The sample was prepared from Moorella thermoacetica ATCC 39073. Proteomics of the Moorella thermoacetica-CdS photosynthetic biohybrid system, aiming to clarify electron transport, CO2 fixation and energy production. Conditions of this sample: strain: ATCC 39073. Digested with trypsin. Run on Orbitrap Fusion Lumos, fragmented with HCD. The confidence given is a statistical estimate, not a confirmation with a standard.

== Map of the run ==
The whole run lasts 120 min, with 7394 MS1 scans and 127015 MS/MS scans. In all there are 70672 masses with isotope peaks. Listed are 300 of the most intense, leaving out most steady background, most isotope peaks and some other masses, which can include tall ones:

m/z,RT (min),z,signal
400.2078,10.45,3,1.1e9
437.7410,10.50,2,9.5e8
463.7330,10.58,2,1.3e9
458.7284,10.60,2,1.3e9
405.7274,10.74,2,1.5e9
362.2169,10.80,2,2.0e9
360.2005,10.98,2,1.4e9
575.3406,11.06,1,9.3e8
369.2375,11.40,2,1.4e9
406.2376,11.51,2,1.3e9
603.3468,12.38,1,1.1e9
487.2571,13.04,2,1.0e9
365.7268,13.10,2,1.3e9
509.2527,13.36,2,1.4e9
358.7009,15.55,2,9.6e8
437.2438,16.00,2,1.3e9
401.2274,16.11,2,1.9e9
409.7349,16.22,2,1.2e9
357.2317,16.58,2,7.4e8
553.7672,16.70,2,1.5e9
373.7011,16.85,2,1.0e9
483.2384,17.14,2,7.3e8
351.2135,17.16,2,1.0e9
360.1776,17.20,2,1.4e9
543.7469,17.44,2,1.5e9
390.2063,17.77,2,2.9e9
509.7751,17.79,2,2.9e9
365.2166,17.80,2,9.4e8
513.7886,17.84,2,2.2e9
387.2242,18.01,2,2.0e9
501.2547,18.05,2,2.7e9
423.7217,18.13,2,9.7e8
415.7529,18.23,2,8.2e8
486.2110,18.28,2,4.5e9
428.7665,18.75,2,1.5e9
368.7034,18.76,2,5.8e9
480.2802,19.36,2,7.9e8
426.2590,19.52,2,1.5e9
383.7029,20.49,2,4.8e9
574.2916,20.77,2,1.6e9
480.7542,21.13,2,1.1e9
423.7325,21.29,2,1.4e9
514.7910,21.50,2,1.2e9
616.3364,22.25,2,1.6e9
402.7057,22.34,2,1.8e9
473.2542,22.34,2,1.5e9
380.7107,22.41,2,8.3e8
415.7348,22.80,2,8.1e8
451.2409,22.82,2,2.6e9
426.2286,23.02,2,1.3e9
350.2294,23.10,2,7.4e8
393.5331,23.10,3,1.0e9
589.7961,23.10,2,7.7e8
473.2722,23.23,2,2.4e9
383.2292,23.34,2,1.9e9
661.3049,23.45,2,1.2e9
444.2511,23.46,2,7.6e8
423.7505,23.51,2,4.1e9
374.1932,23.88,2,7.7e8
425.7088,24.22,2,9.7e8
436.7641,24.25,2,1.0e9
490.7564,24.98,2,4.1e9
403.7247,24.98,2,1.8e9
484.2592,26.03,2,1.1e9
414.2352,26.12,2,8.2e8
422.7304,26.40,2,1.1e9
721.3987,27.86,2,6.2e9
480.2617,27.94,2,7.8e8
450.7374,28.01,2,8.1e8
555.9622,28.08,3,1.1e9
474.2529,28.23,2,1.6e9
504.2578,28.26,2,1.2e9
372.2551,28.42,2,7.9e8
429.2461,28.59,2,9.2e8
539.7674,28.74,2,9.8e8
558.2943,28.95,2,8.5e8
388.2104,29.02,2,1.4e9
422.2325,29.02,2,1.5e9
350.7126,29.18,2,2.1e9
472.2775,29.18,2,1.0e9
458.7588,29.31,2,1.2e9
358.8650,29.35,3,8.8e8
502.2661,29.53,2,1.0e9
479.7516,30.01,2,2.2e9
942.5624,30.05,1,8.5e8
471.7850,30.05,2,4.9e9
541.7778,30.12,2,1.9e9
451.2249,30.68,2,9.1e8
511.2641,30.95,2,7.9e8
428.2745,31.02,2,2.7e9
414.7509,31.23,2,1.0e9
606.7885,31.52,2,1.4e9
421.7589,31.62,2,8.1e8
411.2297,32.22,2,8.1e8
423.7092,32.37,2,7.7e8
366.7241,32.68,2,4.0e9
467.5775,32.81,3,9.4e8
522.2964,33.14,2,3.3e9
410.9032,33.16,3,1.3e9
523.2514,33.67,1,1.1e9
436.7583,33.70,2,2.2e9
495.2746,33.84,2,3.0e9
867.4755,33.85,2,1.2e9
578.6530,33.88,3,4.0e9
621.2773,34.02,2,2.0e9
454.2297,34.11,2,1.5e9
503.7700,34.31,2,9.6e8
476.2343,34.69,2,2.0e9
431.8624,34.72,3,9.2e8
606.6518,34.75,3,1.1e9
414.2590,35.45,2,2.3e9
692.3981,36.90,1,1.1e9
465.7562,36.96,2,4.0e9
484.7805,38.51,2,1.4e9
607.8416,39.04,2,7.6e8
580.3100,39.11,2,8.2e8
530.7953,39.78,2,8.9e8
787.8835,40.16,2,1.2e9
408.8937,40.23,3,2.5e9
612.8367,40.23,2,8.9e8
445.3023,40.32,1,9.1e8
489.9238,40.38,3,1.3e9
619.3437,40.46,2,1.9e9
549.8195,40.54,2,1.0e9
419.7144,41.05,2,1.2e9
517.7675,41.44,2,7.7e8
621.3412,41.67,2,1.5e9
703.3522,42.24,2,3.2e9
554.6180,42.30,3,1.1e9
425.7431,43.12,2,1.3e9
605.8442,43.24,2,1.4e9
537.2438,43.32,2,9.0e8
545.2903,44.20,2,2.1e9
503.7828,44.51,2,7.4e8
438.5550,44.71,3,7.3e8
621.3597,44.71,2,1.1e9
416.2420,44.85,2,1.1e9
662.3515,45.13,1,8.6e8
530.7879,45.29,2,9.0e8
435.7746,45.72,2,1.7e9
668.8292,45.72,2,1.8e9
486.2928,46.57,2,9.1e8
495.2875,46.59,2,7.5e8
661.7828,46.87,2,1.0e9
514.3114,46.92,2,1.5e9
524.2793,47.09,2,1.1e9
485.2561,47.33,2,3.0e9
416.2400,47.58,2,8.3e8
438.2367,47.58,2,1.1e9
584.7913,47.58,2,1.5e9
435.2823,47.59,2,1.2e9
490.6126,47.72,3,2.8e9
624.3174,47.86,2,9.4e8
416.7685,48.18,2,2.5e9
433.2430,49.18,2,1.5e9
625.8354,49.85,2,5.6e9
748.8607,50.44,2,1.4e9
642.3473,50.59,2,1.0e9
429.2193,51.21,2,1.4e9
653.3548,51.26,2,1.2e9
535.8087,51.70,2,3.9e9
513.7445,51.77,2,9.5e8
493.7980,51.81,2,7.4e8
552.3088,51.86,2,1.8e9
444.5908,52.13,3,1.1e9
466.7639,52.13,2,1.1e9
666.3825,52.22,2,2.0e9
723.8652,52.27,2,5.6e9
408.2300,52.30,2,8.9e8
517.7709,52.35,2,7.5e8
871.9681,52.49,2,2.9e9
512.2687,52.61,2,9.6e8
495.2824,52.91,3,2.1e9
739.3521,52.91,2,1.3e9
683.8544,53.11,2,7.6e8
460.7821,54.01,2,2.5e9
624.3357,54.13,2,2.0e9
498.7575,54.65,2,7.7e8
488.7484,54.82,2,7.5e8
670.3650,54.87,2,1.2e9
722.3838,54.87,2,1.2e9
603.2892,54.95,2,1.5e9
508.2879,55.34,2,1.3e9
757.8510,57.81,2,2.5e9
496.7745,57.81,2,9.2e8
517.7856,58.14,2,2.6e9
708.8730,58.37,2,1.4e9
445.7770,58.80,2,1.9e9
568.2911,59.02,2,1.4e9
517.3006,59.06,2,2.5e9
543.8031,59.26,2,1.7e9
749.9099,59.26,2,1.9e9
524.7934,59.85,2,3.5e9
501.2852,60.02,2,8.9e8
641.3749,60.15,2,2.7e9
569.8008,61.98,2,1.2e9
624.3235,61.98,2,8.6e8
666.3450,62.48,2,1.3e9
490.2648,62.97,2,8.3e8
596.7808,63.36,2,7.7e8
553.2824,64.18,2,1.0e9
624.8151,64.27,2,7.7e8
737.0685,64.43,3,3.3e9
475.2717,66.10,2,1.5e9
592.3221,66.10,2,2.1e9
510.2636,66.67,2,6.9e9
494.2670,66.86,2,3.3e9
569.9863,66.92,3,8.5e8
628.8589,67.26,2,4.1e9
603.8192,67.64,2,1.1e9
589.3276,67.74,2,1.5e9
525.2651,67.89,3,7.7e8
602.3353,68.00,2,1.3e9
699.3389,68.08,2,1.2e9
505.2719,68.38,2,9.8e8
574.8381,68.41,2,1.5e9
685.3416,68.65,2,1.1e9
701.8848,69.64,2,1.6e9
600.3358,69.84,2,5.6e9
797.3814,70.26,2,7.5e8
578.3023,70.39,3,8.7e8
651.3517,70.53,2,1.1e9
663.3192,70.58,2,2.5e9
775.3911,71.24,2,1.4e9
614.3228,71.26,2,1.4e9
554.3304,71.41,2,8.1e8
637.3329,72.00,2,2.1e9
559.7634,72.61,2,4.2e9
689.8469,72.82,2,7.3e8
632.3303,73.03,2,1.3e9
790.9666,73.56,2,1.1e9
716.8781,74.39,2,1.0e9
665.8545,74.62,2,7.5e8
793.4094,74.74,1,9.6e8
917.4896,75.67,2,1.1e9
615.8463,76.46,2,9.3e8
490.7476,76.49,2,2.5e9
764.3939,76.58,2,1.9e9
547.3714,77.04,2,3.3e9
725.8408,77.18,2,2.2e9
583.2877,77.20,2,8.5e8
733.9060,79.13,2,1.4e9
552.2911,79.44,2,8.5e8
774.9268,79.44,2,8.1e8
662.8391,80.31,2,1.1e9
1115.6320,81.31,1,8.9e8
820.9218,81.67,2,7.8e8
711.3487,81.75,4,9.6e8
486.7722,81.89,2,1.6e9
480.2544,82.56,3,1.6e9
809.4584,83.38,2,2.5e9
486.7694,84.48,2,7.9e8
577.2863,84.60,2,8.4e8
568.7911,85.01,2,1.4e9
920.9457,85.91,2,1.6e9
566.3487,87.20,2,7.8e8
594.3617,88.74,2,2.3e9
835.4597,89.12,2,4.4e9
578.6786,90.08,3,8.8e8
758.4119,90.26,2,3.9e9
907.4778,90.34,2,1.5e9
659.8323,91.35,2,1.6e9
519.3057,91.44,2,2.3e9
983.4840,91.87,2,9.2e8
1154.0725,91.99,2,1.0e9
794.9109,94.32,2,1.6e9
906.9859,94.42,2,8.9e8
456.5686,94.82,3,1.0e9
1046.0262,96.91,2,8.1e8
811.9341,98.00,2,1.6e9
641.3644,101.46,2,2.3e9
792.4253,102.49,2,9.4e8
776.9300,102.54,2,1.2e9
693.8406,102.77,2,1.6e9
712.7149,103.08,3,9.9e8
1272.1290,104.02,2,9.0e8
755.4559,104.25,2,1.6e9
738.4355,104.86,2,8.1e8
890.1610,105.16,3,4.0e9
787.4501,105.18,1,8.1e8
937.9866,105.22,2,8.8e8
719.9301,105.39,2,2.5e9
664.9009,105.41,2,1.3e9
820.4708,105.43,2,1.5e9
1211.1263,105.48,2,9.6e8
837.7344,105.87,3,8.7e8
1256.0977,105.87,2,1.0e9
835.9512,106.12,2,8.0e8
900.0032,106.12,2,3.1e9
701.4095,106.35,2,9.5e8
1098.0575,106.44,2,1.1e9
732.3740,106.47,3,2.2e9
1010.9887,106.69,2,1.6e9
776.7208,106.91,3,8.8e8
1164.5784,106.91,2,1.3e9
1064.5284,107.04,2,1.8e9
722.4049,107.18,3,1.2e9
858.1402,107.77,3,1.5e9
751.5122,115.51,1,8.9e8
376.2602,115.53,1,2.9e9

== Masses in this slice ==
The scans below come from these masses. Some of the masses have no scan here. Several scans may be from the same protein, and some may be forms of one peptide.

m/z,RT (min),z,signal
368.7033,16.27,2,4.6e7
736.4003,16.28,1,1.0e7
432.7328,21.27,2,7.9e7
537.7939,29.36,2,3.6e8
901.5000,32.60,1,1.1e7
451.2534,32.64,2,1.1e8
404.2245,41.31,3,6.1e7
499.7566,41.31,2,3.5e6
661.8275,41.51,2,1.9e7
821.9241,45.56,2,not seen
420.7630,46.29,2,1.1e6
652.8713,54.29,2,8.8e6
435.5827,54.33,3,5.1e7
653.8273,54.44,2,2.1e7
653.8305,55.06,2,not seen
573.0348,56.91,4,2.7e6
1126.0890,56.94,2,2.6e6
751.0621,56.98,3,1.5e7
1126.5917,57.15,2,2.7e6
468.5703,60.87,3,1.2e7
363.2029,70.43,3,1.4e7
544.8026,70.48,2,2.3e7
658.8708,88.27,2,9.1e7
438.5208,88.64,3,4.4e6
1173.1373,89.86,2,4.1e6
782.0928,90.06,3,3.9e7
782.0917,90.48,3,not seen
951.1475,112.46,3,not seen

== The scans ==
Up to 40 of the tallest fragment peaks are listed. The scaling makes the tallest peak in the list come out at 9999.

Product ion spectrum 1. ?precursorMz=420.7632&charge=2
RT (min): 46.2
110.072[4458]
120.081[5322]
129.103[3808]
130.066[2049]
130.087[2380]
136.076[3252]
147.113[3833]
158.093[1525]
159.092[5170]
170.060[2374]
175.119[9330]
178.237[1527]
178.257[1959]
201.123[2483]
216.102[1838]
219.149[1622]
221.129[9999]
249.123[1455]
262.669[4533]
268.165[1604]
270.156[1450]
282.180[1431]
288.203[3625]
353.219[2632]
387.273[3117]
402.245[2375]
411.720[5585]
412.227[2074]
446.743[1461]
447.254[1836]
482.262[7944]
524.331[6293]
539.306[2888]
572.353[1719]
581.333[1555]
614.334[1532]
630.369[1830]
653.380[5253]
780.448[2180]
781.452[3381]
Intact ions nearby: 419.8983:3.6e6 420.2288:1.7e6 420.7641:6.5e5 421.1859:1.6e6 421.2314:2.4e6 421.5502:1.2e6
Matched peaks: 129.10 [y1-H2O] | 130.09 [y1-NH3] | 147.11 [y1] | 282.18 [b3] | 353.22 [b4] | 482.26 [b5] | 581.33 [b6]
Putative IDs: {"APLAEVIK": "95%"}
Protein: CRISPR-associated protein (Maut_00472, A0AAC9HFD5, Neomoorella thermoacetica)

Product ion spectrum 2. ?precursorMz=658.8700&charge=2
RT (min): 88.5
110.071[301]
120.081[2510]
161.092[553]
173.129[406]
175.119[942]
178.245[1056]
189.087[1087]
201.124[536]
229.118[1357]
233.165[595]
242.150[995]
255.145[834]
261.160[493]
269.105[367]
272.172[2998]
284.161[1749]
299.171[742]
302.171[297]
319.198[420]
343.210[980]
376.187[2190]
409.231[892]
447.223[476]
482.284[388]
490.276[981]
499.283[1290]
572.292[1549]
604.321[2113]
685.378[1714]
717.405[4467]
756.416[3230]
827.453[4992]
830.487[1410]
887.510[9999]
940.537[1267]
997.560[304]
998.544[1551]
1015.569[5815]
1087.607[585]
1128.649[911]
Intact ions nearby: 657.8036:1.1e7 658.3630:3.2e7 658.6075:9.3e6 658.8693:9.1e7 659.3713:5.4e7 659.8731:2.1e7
Matched peaks: 120.08 [Imm-F] | 161.09 [a2] | 173.13 [int. SI-CO] | 175.12 [y1] | 189.09 [b2] | 201.12 [int. SI] | 242.15 [int. IQ] | 255.15 [y2-NH3] | 272.17 [y2] | 284.16 [b3-H2O] | 299.17 [int. IQG] | 302.17 [b3] | 343.21 [y3] | 490.28 [y4] | 604.32 [y5] | 717.41 [y6] | 830.49 [y7] | 887.51 [y8] | 998.54 [y9-NH3] | 1015.57 [y9] | 1128.65 [y10]
Putative IDs: {"TSIQGILNFAPR": "99%"}
Protein: Redox-sensing transcriptional repressor Rex (rex, Q2RL25)

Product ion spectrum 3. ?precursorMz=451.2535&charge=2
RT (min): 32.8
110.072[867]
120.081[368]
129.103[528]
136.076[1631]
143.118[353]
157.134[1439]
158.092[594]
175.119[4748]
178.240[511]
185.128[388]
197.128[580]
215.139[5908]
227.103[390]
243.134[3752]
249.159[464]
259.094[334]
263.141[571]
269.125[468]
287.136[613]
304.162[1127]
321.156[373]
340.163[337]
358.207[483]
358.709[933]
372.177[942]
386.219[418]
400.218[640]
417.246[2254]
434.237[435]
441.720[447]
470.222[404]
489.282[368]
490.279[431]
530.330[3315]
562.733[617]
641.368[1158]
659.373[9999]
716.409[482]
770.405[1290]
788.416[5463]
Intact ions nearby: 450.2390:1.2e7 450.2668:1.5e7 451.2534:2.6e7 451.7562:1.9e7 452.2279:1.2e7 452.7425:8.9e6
Matched peaks: 158.09 [y1-NH3] | 175.12 [y1] | 215.14 [a2] | 243.13 [b2] | 259.09 [int. EE] | 287.14 [y2-NH3] | 304.16 [y2] | 372.18 [b3] | 400.22 [y3-NH3] | 417.25 [y3] | 530.33 [y4] | 641.37 [y5-H2O] | 659.37 [y5] | 770.41 [y6-H2O] | 788.42 [y6]
Putative IDs: {"LEEIIER": "99%"}
Protein: Redox-sensing transcriptional repressor Rex (rex, Q2RL25)

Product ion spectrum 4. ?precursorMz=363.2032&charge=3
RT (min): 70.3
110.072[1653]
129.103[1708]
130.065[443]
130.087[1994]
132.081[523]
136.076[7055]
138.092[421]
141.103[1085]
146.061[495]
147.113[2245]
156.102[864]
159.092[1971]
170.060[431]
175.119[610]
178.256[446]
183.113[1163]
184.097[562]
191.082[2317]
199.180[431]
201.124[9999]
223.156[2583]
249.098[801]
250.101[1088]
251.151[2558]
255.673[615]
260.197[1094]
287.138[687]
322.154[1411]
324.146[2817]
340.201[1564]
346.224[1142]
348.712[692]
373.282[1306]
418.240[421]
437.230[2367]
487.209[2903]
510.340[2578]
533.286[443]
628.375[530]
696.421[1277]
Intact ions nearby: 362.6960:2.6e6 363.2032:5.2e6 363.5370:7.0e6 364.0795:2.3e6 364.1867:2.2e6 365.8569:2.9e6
Matched peaks: 110.07 [Imm-H] | 129.10 [y1-H2O] | 130.09 [y1-NH3] | 136.08 [Imm-Y] | 147.11 [y1] | 159.09 [Imm-W] | 201.12 [a2] | 223.16 [int. HI-CO] | 251.15 [int. HI] | 255.67 [y4^2] | 260.20 [y2] | 324.15 [int. WH] | 340.20 [y5-NH3^2] | 348.71 [y5^2] | 373.28 [y3] | 437.23 [int. WHI] | 487.21 [int. YWH] | 510.34 [y4] | 696.42 [y5]
Putative IDs: {"DLYWHIIK": "99%"}
Protein: Redox-sensing transcriptional repressor Rex (rex, Q2RL25)

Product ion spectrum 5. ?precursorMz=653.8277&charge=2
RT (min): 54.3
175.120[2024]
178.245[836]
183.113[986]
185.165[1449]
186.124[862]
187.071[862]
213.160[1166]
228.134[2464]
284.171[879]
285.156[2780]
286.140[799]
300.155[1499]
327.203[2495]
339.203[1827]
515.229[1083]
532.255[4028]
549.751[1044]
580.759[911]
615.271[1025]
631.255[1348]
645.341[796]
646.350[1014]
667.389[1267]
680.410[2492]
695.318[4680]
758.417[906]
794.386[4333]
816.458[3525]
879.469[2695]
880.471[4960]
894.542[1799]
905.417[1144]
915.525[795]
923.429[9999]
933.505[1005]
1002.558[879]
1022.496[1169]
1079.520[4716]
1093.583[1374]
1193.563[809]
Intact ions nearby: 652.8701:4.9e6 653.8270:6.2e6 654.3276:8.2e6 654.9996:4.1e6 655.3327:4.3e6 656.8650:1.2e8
Matched peaks: 175.12 [y1] | 228.13 [b2] | 285.16 [b3] | 286.14 [int. GVE] | 515.23 [y4-NH3] | 532.26 [y4] | 695.32 [y5] | 794.39 [y6] | 905.42 [y7-H2O] | 923.43 [y7] | 1022.50 [y8] | 1079.52 [y9] | 1193.56 [y10]
Putative IDs: {"LNGVEVYPMER": "99%"}
Protein: Redox-sensing transcriptional repressor Rex (rex, Q2RL25)
Probable co-eluting peptide: TTTSVGLTDALAR (2+, m/z 653.35): 646.35 [y6] | 816.46 [y8] | 915.53 [y9] | 1002.56 [y10]

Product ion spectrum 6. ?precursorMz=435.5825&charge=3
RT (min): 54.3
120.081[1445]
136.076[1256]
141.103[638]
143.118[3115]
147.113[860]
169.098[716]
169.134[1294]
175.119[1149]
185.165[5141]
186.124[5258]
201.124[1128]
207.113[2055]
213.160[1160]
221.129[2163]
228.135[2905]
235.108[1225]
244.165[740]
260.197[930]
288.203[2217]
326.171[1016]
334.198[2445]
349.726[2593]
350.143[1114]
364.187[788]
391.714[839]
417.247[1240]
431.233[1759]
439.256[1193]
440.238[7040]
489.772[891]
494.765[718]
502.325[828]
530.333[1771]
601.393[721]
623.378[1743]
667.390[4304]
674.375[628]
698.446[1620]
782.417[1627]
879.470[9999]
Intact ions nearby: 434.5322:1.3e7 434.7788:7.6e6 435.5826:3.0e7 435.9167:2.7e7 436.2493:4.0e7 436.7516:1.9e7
Matched peaks: 175.12 [y1] | 185.17 [a2] | 213.16 [b2] | 228.14 [int. LN] | 288.20 [y2] | 334.20 [y5^2] | 391.71 [y6^2] | 417.25 [y3] | 431.23 [y7-H2O^2] | 440.24 [y7^2] | 489.77 [y8^2] | 530.33 [y4] | 667.39 [y5] | 782.42 [y6] | 879.47 [y7]
Putative IDs: {"VLNVPDHIELR": "99%"}
Protein: Redox-sensing transcriptional repressor Rex (rex, Q2RL25)

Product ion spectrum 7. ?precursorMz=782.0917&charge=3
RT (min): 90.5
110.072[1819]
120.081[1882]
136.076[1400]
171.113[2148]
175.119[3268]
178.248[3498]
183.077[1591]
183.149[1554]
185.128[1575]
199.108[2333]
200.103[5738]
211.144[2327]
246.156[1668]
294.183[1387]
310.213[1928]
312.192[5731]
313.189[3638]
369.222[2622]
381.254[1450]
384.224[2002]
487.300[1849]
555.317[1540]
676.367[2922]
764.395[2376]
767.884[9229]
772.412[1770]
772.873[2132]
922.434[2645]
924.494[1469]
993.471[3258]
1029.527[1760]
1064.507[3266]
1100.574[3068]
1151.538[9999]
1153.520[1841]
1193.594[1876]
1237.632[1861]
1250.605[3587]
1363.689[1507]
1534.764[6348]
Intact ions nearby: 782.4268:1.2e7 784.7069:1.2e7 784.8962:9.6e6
Matched peaks: 110.07 [Imm-H] | 175.12 [y1] | 183.08 [b2-NH3] | 200.10 [b2] | 246.16 [y2] | 313.19 [b3] | 384.22 [b4] | 487.30 [y4] | 767.88 [y14^2] | 924.49 [y17^2] | 1029.53 [y9] | 1100.57 [y10] | 1237.63 [y11] | 1534.76 [y14]
Putative IDs: {"AQIAIITVPAEHAQEVADQLAR": "99%"}
Protein: Redox-sensing transcriptional repressor Rex (rex, Q2RL25)

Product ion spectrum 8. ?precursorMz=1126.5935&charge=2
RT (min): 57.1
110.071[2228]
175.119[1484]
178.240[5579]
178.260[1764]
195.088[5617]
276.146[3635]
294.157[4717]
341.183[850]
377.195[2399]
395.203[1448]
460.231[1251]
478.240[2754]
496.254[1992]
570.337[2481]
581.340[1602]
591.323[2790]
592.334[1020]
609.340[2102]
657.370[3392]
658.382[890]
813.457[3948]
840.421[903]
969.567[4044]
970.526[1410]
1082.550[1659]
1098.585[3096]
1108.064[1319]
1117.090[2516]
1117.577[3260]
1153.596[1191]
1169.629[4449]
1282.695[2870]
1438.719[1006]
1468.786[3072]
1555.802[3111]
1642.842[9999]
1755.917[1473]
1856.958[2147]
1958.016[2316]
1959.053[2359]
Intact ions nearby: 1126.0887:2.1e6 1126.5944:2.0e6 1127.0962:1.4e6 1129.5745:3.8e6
Matched peaks: 110.07 [Imm-H] | 175.12 [y1] | 195.09 [b2] | 276.15 [b3-H2O] | 294.16 [b3] | 341.18 [int. GVSP] | 377.20 [b4-H2O] | 395.20 [b4] | 478.24 [b5-H2O] | 496.25 [b5] | 570.34 [y5] | 581.34 [a6] | 591.32 [b6-H2O] | 609.34 [b6] | 657.37 [y6] | 813.46 [y8] | 840.42 [b9] | 1082.55 [b11] | 1098.59 [y11] | 1117.09 [p-H2O^2] | 1117.58 [p-NH3^2] | 1153.60 [b12] | 1169.63 [y12] | 1282.70 [y13] | 1438.72 [b15] | 1468.79 [y15] | 1555.80 [y16] | 1642.84 [y17] | 1755.92 [y18] | 1856.96 [y19] | 1958.02 [y20]
Putative IDs: {"HGVTTISSGEIAEGVGVSPAQVR with an M+1 precursor": "99%"}
Protein: Redox-sensing transcriptional repressor Rex (rex, Q2RL25)

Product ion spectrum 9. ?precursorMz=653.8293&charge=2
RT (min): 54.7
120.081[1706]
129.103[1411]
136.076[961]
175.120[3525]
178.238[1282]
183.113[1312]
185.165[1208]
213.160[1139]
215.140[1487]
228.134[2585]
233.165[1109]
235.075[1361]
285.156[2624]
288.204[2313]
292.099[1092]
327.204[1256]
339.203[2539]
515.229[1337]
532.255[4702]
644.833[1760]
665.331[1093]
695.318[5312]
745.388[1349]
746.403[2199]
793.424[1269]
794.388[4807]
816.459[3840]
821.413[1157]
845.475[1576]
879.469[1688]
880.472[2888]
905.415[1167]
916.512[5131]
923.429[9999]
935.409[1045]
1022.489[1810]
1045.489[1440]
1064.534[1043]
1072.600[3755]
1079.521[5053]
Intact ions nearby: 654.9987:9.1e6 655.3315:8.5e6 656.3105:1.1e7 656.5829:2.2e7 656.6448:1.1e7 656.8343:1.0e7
The same precursor as scan 5 and at about the same time. Recurring here: that scan's b3, y1, y4, y5, y6, y7, y8 and y9.
Matched peaks: 136.08 [Imm-Y] | 175.12 [y1] | 228.13 [b2] | 285.16 [b3] | 515.23 [y4-NH3] | 532.26 [y4] | 695.32 [y5] | 794.39 [y6] | 905.42 [y7-H2O] | 923.43 [y7] | 1022.49 [y8] | 1079.52 [y9]
Putative IDs: {"LNGVEVYPMER": "99%"}
Protein: Redox-sensing transcriptional repressor Rex (rex, Q2RL25)
Probable co-eluting peptide: SM[Oxidation]GVAVEELVTR (2+, m/z 653.84): 235.08 [b2] | 292.10 [b3] | 746.40 [y6] | 845.48 [y7] | 916.51 [y8] | 1072.60 [y10]

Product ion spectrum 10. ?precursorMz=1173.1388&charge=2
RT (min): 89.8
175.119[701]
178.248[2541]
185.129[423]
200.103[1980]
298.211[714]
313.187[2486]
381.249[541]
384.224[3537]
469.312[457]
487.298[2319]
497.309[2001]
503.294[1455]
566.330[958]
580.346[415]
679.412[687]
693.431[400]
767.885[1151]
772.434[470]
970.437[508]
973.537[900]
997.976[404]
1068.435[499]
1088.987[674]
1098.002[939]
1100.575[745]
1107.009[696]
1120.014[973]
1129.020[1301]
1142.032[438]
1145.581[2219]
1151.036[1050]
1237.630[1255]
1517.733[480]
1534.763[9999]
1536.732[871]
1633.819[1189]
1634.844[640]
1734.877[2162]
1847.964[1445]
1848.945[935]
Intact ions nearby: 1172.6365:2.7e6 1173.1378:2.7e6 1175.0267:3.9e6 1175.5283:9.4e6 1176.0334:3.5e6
Matched peaks: 175.12 [y1] | 185.13 [int. IA] | 200.10 [b2] | 298.21 [int. IAI] | 313.19 [b3] | 384.22 [b4] | 469.31 [a5] | 487.30 [y4] | 497.31 [b5] | 693.43 [b7-H2O] | 767.89 [y14^2] | 772.43 [y7] | 1100.58 [y10] | 1237.63 [y11] | 1517.73 [y14-NH3] | 1534.76 [y14] | 1633.82 [y15] | 1734.88 [y16] | 1847.96 [y17]
Putative IDs: {"AQIAIITVPAEHAQEVADQLAR with an M+1 precursor": "99%"}
Protein: Redox-sensing transcriptional repressor Rex (rex, Q2RL25)

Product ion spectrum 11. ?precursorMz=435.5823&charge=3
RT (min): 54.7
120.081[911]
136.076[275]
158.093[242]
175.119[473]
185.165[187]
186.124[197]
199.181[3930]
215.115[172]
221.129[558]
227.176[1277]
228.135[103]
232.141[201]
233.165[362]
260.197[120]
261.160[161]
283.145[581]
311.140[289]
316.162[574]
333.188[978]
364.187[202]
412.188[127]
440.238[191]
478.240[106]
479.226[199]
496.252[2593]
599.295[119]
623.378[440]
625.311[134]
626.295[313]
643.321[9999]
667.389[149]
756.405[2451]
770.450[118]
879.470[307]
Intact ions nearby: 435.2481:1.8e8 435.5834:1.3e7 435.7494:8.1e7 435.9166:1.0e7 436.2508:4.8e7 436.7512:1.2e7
The same precursor as scan 6 and at about the same time. Recurring here: that scan's y1, y5, y7 and y7^2.
Matched peaks: 158.09 [y1-NH3] | 175.12 [y1] | 185.17 [a2] | 440.24 [y7^2] | 667.39 [y5] | 879.47 [y7]
Putative IDs: {"VLNVPDHIELR": "90%"}
Protein: Redox-sensing transcriptional repressor Rex (rex, Q2RL25)
Probable co-eluting peptide: ILFYTGR (2+, m/z 435.25): 227.18 [b2] | 232.14 [y2] | 333.19 [y3] | 496.25 [y4] | 643.32 [y5] | 756.41 [y6]

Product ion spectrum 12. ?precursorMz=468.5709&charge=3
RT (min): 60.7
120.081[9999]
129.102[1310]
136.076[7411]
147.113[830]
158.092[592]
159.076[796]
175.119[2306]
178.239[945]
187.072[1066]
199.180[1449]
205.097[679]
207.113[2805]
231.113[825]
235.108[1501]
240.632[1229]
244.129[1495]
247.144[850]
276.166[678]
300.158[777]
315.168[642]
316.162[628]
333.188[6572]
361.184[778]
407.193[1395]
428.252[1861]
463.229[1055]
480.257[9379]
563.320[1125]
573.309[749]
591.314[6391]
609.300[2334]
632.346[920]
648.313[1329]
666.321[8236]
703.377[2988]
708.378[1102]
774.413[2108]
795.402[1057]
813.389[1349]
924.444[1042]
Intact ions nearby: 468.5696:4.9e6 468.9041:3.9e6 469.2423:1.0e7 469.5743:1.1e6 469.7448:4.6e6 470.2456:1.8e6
Matched peaks: 120.08 [Imm-F] | 136.08 [Imm-Y] | 158.09 [y1-NH3] | 159.08 [int. GT] | 175.12 [y1] | 187.07 [int. GE] | 205.10 [int. FG] | 207.11 [int. AY-CO] | 235.11 [int. AY] | 240.63 [y4^2] | 244.13 [b2] | 276.17 [y2] | 300.16 [int. DLA] | 316.16 [y3-NH3] | 333.19 [y3] | 361.18 [b6-NH3^2] | 428.25 [b4] | 463.23 [y4-NH3] | 480.26 [y4] | 563.32 [a5] | 573.31 [b5-H2O] | 591.31 [b5] | 609.30 [y5] | 648.31 [y6-H2O] | 666.32 [y6] | 795.40 [b7] | 813.39 [y7] | 924.44 [b8]
Putative IDs: {"KDLAYFGEFGTR": "99%"}
Protein: Redox-sensing transcriptional repressor Rex (rex, Q2RL25)

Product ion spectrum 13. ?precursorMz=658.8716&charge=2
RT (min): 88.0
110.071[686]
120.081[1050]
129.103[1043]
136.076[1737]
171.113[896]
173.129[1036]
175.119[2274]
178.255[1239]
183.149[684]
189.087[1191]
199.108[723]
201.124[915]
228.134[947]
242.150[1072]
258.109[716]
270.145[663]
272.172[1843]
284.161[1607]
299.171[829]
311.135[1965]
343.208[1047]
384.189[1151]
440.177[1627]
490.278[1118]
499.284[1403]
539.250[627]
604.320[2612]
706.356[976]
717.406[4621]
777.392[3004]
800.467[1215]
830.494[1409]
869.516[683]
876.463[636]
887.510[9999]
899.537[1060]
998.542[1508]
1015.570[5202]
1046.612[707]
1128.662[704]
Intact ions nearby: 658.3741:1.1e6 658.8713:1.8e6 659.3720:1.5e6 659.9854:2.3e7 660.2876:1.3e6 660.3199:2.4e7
The same precursor as scan 2. The peaks in common include scan 2's y3, y4, y5, y6, y7, y8, y9 and y10.
Matched peaks: 120.08 [Imm-F] | 171.11 [int. GI] | 173.13 [int. SI-CO] | 175.12 [y1] | 189.09 [b2] | 201.12 [int. SI] | 228.13 [int. LN] | 242.15 [int. IQ] | 272.17 [y2] | 284.16 [b3-H2O] | 299.17 [int. IQG] | 343.21 [y3] | 490.28 [y4] | 604.32 [y5] | 717.41 [y6] | 830.49 [y7] | 887.51 [y8] | 998.54 [y9-NH3] | 1015.57 [y9] | 1128.66 [y10]
Putative IDs: {"TSIQGILNFAPR": "99%"}
Protein: Redox-sensing transcriptional repressor Rex (rex, Q2RL25)

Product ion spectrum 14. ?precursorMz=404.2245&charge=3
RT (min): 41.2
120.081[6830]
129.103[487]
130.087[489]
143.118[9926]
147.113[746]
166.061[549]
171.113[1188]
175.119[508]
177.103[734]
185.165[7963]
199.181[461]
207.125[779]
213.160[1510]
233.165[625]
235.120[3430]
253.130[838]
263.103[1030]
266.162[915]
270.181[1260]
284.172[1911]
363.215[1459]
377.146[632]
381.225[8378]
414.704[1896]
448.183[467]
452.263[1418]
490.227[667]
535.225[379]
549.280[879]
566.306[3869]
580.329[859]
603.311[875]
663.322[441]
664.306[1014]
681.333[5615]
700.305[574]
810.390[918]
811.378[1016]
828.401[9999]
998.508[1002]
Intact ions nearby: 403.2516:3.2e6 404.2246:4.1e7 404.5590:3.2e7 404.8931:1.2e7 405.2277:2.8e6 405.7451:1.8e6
Matched peaks: 120.08 [Imm-F] | 129.10 [y1-H2O] | 130.09 [y1-NH3] | 143.12 [int. GI-CO] | 147.11 [y1] | 171.11 [int. GI] | 185.17 [a2] | 207.13 [int. PH-CO] | 213.16 [b2] | 235.12 [int. PH] | 263.10 [int. FD] | 266.16 [y2-H2O] | 270.18 [b3] | 284.17 [y2] | 363.22 [y3-H2O] | 377.15 [int. FDN] | 381.23 [y3] | 414.70 [y7^2] | 448.18 [int. FDNA] | 452.26 [y4] | 490.23 [int. IFDN] | 566.31 [y5] | 663.32 [y6-H2O] | 664.31 [y6-NH3] | 681.33 [y6] | 810.39 [y7-H2O] | 811.38 [y7-NH3] | 828.40 [y7] | 998.51 [y9]
Putative IDs: {"IVGIFDNAPHK": "99%"}
Protein: Redox-sensing transcriptional repressor Rex (rex, Q2RL25)

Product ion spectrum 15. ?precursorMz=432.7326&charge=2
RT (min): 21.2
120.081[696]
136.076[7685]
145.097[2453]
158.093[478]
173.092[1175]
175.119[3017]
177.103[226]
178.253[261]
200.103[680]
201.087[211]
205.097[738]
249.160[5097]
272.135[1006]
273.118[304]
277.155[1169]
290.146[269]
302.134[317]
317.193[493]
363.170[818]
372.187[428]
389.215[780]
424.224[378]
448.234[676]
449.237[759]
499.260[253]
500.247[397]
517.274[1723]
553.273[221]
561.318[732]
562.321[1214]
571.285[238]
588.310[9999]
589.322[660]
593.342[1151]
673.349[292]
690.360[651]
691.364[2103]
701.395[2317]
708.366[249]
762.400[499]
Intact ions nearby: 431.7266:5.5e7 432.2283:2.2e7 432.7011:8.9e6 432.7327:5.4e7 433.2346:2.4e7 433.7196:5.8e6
Matched peaks: 136.08 [Imm-Y] | 158.09 [y1-NH3] | 175.12 [y1] | 200.10 [int. AQ] | 249.16 [a2] | 272.14 [y2-H2O] | 273.12 [y2-NH3] | 277.16 [b2] | 290.15 [y2] | 372.19 [y3-NH3] | 389.22 [y3] | 424.22 [p-NH3^2] | 499.26 [y4-H2O] | 500.25 [y4-NH3] | 517.27 [y4] | 571.29 [y5-NH3] | 588.31 [y5] | 701.40 [y6]
Putative IDs: {"YLAQVDR": "99%"}
Protein: Redox-sensing transcriptional repressor Rex (rex, Q2RL25)
Probable co-eluting peptide: TAELMAAR (2+, m/z 431.73): 173.09 [b2] | 302.13 [b3] | 317.19 [y3] | 448.23 [y4] | 561.32 [y5] | 690.36 [y6]

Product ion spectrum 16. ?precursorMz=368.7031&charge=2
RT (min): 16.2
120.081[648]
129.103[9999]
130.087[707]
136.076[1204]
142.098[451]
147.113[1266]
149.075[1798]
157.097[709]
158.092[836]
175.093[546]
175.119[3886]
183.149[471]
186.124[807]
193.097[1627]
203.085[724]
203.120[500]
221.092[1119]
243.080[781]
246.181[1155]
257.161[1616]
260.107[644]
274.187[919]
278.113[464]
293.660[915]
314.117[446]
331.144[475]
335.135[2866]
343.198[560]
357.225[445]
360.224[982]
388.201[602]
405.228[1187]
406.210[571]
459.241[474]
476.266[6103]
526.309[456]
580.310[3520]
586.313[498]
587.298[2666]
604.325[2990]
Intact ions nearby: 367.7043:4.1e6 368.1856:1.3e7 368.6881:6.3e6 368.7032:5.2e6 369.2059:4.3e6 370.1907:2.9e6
Matched peaks: 129.10 [a2] | 130.09 [y1-NH3] | 136.08 [Imm-Y] | 147.11 [y1] | 157.10 [b2] | 186.12 [a3] | 246.18 [y2] | 335.14 [int. GYN] | 343.20 [y3-NH3] | 360.22 [y3] | 580.31 [y5]
Putative IDs: {"GVGYNVK": "95%"}
Protein: Redox-sensing transcriptional repressor Rex (rex, Q2RL25)

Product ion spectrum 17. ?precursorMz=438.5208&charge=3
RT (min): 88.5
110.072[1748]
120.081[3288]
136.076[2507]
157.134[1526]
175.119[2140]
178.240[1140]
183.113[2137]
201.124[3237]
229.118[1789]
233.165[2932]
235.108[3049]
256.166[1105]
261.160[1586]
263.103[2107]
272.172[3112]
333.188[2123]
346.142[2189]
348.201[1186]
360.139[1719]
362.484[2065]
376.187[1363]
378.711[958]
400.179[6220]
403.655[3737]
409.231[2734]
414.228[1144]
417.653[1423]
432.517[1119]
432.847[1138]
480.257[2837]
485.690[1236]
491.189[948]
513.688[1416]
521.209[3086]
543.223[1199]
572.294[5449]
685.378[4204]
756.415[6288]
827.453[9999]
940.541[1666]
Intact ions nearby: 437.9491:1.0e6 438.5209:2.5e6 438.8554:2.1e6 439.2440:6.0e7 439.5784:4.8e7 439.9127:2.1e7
Matched peaks: 120.08 [Imm-F] | 136.08 [Imm-Y] | 175.12 [y1] | 201.12 [a2] | 229.12 [b2] | 333.19 [y3] | 362.48 [y9^3] | 400.18 [y10^3] | 432.52 [p-H2O^3] | 432.85 [p-NH3^3] | 480.26 [y4] | 543.22 [y9^2]
Putative IDs: {"DLAYFGEFGTR, carrying a calcium ion in place of two protons (+37.947 Da) at an undetermined site": "40%", "none of these": "60%"}
Protein: Redox-sensing transcriptional repressor Rex (rex, Q2RL25), if the peptide is right

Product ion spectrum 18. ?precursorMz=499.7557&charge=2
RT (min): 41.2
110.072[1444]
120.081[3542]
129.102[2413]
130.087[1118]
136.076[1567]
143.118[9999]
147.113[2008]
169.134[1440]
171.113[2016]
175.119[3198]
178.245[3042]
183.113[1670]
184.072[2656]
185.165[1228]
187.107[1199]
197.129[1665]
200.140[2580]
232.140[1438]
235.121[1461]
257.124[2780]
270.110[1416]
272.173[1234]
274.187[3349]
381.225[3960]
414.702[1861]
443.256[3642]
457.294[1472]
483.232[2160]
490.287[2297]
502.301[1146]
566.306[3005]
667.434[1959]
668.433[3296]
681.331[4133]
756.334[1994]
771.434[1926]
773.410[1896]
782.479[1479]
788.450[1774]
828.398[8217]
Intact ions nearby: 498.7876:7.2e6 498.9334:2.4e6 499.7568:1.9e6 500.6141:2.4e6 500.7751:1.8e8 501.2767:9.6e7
Against scan 14, this peptide measures about 212.15 Da lighter. The two peak together, so the shorter may have broken off the longer in the ion source. Recurring here: that scan's y1, y3, y5, y6, y7 and y7^2.
Matched peaks: 110.07 [Imm-H] | 120.08 [Imm-F] | 129.10 [y1-H2O] | 130.09 [y1-NH3] | 143.12 [a2] | 147.11 [y1] | 171.11 [b2] | 235.12 [int. PH] | 381.23 [y3] | 414.70 [y7^2] | 566.31 [y5] | 681.33 [y6] | 828.40 [y7]
Putative IDs: {"GIFDNAPHK": "99%"}
Protein: Redox-sensing transcriptional repressor Rex (rex, Q2RL25)

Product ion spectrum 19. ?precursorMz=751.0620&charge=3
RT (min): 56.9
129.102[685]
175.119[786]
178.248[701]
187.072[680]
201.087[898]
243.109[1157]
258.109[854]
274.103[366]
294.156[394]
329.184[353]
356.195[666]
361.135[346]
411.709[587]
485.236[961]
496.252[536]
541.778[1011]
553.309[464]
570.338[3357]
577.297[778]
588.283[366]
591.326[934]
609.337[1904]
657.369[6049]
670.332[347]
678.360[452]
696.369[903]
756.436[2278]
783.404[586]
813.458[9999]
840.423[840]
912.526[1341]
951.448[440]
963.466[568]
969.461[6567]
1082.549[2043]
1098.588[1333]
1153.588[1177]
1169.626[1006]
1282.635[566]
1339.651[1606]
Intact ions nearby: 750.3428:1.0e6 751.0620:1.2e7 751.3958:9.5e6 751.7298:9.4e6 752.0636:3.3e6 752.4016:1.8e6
Matched peaks: 175.12 [y1] | 187.07 [int. GE] | 201.09 [int. AE] | 258.11 [int. AEG] | 274.10 [int. SGE] | 294.16 [b3] | 329.18 [y6^2] | 361.14 [int. SSGE] | 411.71 [b9-H2O^2] | 485.24 [b10^2] | 496.25 [b5] | 541.78 [b11^2] | 553.31 [y5-NH3] | 570.34 [y5] | 577.30 [b12^2] | 591.33 [b6-H2O] | 609.34 [b6] | 657.37 [y6] | 670.33 [b14^2] | 678.36 [b7-H2O] | 696.37 [b7] | 756.44 [y7] | 783.40 [b8] | 813.46 [y8] | 840.42 [b9] | 912.53 [y9] | 951.45 [b10-H2O] | 969.46 [b10] | 1082.55 [b11] | 1098.59 [y11] | 1153.59 [b12] | 1169.63 [y12] | 1282.64 [b13] | 1339.65 [b14]
Putative IDs: {"HGVTTISSGEIAEGVGVSPAQVR": "99%"}
Protein: Redox-sensing transcriptional repressor Rex (rex, Q2RL25)

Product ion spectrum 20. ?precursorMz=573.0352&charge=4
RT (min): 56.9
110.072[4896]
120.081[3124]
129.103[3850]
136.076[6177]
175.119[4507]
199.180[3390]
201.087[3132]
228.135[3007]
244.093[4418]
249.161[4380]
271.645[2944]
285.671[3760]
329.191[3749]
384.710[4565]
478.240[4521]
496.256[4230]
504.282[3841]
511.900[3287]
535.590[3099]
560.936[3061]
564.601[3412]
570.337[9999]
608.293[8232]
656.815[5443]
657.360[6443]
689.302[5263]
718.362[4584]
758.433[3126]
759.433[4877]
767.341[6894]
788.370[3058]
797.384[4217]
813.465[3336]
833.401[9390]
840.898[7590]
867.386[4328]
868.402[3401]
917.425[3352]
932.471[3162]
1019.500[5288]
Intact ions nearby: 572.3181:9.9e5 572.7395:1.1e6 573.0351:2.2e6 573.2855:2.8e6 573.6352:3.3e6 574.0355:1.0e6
Matched peaks: 110.07 [Imm-H] | 175.12 [y1] | 285.67 [y5^2] | 329.19 [y6^2] | 478.24 [b5-H2O] | 496.26 [b5] | 570.34 [y5] | 657.36 [y6] | 689.30 [b14^2] | 767.34 [b16^2] | 788.37 [y16-H2O^2] | 797.38 [y16^2] | 813.47 [y8] | 840.90 [y17^2]
Putative IDs: {"HGVTTISSGEIAEGVGVSPAQVR plus a calcium ion in place of two protons (+37.947 Da), site not determined": "40%", "none of these": "60%"}
Protein: Redox-sensing transcriptional repressor Rex (rex, Q2RL25), if the peptide is right

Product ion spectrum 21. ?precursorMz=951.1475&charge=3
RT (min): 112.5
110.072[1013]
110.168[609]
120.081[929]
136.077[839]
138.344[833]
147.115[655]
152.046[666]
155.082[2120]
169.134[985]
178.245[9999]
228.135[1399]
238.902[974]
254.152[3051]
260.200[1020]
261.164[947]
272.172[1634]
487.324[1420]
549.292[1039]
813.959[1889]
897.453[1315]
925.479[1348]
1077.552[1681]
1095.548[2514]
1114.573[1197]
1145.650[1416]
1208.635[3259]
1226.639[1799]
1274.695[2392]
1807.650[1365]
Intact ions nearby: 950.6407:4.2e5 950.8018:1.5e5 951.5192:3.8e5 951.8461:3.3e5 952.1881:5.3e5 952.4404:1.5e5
Matched peaks: none
Putative IDs: no reliable match

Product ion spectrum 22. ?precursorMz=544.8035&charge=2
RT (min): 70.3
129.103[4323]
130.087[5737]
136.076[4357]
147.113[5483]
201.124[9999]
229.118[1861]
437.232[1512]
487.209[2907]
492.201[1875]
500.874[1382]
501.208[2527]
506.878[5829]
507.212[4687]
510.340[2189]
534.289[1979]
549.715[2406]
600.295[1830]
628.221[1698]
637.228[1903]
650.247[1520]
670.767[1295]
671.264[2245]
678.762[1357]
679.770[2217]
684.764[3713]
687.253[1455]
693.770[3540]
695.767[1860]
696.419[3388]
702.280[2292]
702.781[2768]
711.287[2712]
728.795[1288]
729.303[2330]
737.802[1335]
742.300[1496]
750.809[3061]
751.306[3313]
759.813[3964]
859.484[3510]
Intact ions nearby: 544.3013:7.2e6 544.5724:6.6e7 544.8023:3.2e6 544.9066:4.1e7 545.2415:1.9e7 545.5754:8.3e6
Matched peaks: 129.10 [y1-H2O] | 130.09 [y1-NH3] | 136.08 [Imm-Y] | 147.11 [y1] | 201.12 [a2] | 229.12 [b2] | 437.23 [int. WHI] | 487.21 [int. YWH] | 510.34 [y4] | 600.30 [int. LYWH] | 696.42 [y5] | 859.48 [y6]
Putative IDs: {"DLYWHIIK with an M+1 precursor": "98%"}
Protein: Redox-sensing transcriptional repressor Rex (rex, Q2RL25)

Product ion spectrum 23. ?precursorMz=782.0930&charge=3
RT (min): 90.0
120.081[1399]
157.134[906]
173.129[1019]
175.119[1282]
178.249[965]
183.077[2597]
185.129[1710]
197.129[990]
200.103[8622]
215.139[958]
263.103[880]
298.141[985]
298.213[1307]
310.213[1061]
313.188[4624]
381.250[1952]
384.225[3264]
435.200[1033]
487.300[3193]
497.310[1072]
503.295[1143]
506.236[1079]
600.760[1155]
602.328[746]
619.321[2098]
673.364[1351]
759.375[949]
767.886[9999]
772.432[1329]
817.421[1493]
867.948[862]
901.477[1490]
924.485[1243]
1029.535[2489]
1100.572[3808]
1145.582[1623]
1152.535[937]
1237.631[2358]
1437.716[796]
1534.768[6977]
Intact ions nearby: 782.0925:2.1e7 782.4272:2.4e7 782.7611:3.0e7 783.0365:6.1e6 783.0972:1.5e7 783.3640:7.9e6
Same precursor as scan 7 and at about the same time. The peaks in common include that scan's y1, y4, y9, y10, y11, y14, y14^2 and y17^2.
Matched peaks: 157.13 [int. IA-CO] | 175.12 [y1] | 183.08 [b2-NH3] | 185.13 [int. IA] | 197.13 [int. VP] | 200.10 [b2] | 215.14 [int. IT] | 298.14 [int. PAE] | 298.21 [int. IAI] | 313.19 [b3] | 384.23 [b4] | 435.20 [int. PAEH] | 487.30 [y4] | 497.31 [b5] | 506.24 [int. PAEHA] | 602.33 [y5] | 619.32 [y11^2] | 673.36 [y6] | 759.38 [y14-NH3^2] | 767.89 [y14^2] | 772.43 [y7] | 817.42 [y15^2] | 867.95 [y16^2] | 901.48 [y8] | 924.49 [y17^2] | 1029.54 [y9] | 1100.57 [y10] | 1237.63 [y11] | 1437.72 [y13] | 1534.77 [y14]
Putative IDs: {"AQIAIITVPAEHAQEVADQLAR": "99%"}
Protein: Redox-sensing transcriptional repressor Rex (rex, Q2RL25)

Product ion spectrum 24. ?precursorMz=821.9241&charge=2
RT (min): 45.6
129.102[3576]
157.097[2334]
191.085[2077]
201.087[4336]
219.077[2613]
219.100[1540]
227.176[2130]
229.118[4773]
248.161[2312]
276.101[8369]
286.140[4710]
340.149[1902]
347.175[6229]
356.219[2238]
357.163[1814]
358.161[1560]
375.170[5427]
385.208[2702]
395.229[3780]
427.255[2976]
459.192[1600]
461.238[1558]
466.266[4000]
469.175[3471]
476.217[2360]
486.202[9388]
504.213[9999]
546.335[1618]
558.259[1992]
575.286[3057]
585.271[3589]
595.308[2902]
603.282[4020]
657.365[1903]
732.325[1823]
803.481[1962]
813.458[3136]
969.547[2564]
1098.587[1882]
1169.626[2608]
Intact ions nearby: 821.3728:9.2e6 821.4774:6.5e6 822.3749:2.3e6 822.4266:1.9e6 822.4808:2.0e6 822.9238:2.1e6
Against scan 19, this peptide measures about 608.33 Da lighter. The peaks in common include that scan's y6, y8, y11 and y12.
Matched peaks: 657.37 [y6] | 813.46 [y8] | 969.55 [y10] | 1098.59 [y11] | 1169.63 [y12]
Putative IDs: {"SSGEIAEGVGVSPAQVR": "85%", "none of these": "15%"}
Protein: Redox-sensing transcriptional repressor Rex (rex, Q2RL25)

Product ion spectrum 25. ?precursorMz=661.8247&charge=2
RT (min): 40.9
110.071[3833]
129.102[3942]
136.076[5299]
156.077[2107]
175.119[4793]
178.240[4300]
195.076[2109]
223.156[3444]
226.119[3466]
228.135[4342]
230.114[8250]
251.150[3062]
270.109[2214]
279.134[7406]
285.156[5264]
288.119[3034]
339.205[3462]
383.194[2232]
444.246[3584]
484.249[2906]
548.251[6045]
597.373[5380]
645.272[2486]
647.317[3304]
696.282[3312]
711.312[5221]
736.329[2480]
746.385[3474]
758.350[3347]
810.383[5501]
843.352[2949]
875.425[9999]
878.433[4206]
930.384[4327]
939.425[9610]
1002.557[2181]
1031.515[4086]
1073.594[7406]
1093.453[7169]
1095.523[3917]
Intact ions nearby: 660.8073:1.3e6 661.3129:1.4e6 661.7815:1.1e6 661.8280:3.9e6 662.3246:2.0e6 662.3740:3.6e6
Relative to scan 9, this peptide measures about 15.99 Da heavier. Shared peaks include scan 9's b2, b3 and y1. Moved by the same mass: that scan's y4 to 548.25, y5 to 711.31, y6 to 810.38, y7 to 939.43, y9 to 1095.52.
Matched peaks: 136.08 [Imm-Y] | 175.12 [y1] | 228.14 [b2] | 285.16 [b3] | 484.25 [y4-CH4SO] | 548.25 [y4] | 647.32 [y5-CH4SO] | 711.31 [y5] | 746.39 [y6-CH4SO] | 810.38 [y6] | 875.43 [y7-CH4SO] | 939.43 [y7] | 1031.52 [y9-CH4SO] | 1095.52 [y9]
Putative IDs: {"LNGVEVYPM[Oxidation]ER": "99%"}
Protein: Redox-sensing transcriptional repressor Rex (rex, Q2RL25)

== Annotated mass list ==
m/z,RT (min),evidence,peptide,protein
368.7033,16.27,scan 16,GVGYNVK,rex
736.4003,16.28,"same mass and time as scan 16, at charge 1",GVGYNVK,rex
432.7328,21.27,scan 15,YLAQVDR,rex
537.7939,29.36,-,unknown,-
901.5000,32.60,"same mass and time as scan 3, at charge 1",LEEIIER,rex
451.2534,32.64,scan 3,LEEIIER,rex
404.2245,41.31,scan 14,IVGIFDNAPHK,rex
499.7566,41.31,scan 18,GIFDNAPHK,rex
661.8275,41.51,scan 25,LNGVEVYPM[Oxidation]ER,rex
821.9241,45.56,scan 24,SSGEIAEGVGVSPAQVR,rex
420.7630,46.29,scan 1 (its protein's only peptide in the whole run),APLAEVIK,CRISPR-associated protein (A0AAC9HFD5) (rests on one peptide)
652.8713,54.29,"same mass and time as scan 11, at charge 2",VLNVPDHIELR,rex
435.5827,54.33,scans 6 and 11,VLNVPDHIELR,rex
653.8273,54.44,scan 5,LNGVEVYPMER,rex
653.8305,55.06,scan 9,LNGVEVYPMER,rex
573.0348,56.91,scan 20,"HGVTTISSGEIAEGVGVSPAQVR and a calcium ion in place of two protons (+37.947 Da), position not fixed by the fragments (only a guess)","rex, if the peptide is right"
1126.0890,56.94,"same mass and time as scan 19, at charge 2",HGVTTISSGEIAEGVGVSPAQVR,rex
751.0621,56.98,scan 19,HGVTTISSGEIAEGVGVSPAQVR,rex
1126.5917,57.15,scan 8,HGVTTISSGEIAEGVGVSPAQVR with an M+1 precursor,rex
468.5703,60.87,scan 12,KDLAYFGEFGTR,rex
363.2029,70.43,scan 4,DLYWHIIK,rex
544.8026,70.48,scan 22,DLYWHIIK with an M+1 precursor,rex
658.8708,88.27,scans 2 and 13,TSIQGILNFAPR,rex
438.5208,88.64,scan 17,DLAYFGEFGTR with a calcium ion in place of two protons (+37.947 Da); the site is not settled (only a guess),"rex, if the peptide is right"
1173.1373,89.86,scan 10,AQIAIITVPAEHAQEVADQLAR with an M+1 precursor,rex
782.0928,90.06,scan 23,AQIAIITVPAEHAQEVADQLAR,rex
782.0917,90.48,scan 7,AQIAIITVPAEHAQEVADQLAR,rex
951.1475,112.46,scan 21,unknown,-

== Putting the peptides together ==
- Scans 2, 3, 4, 5, 6, 7, 8, 9, 10, 11, 12, 13, 14, 15, 16, 18, 19, 22, 23, 24 and 25: 13 peptides of Redox-sensing transcriptional repressor Rex (rex, Q2RL25). These scans cover residues 20-76, 111-121, 126-143 and 146-190 of its 215 residues. Scans 17 and 20 may belong here too.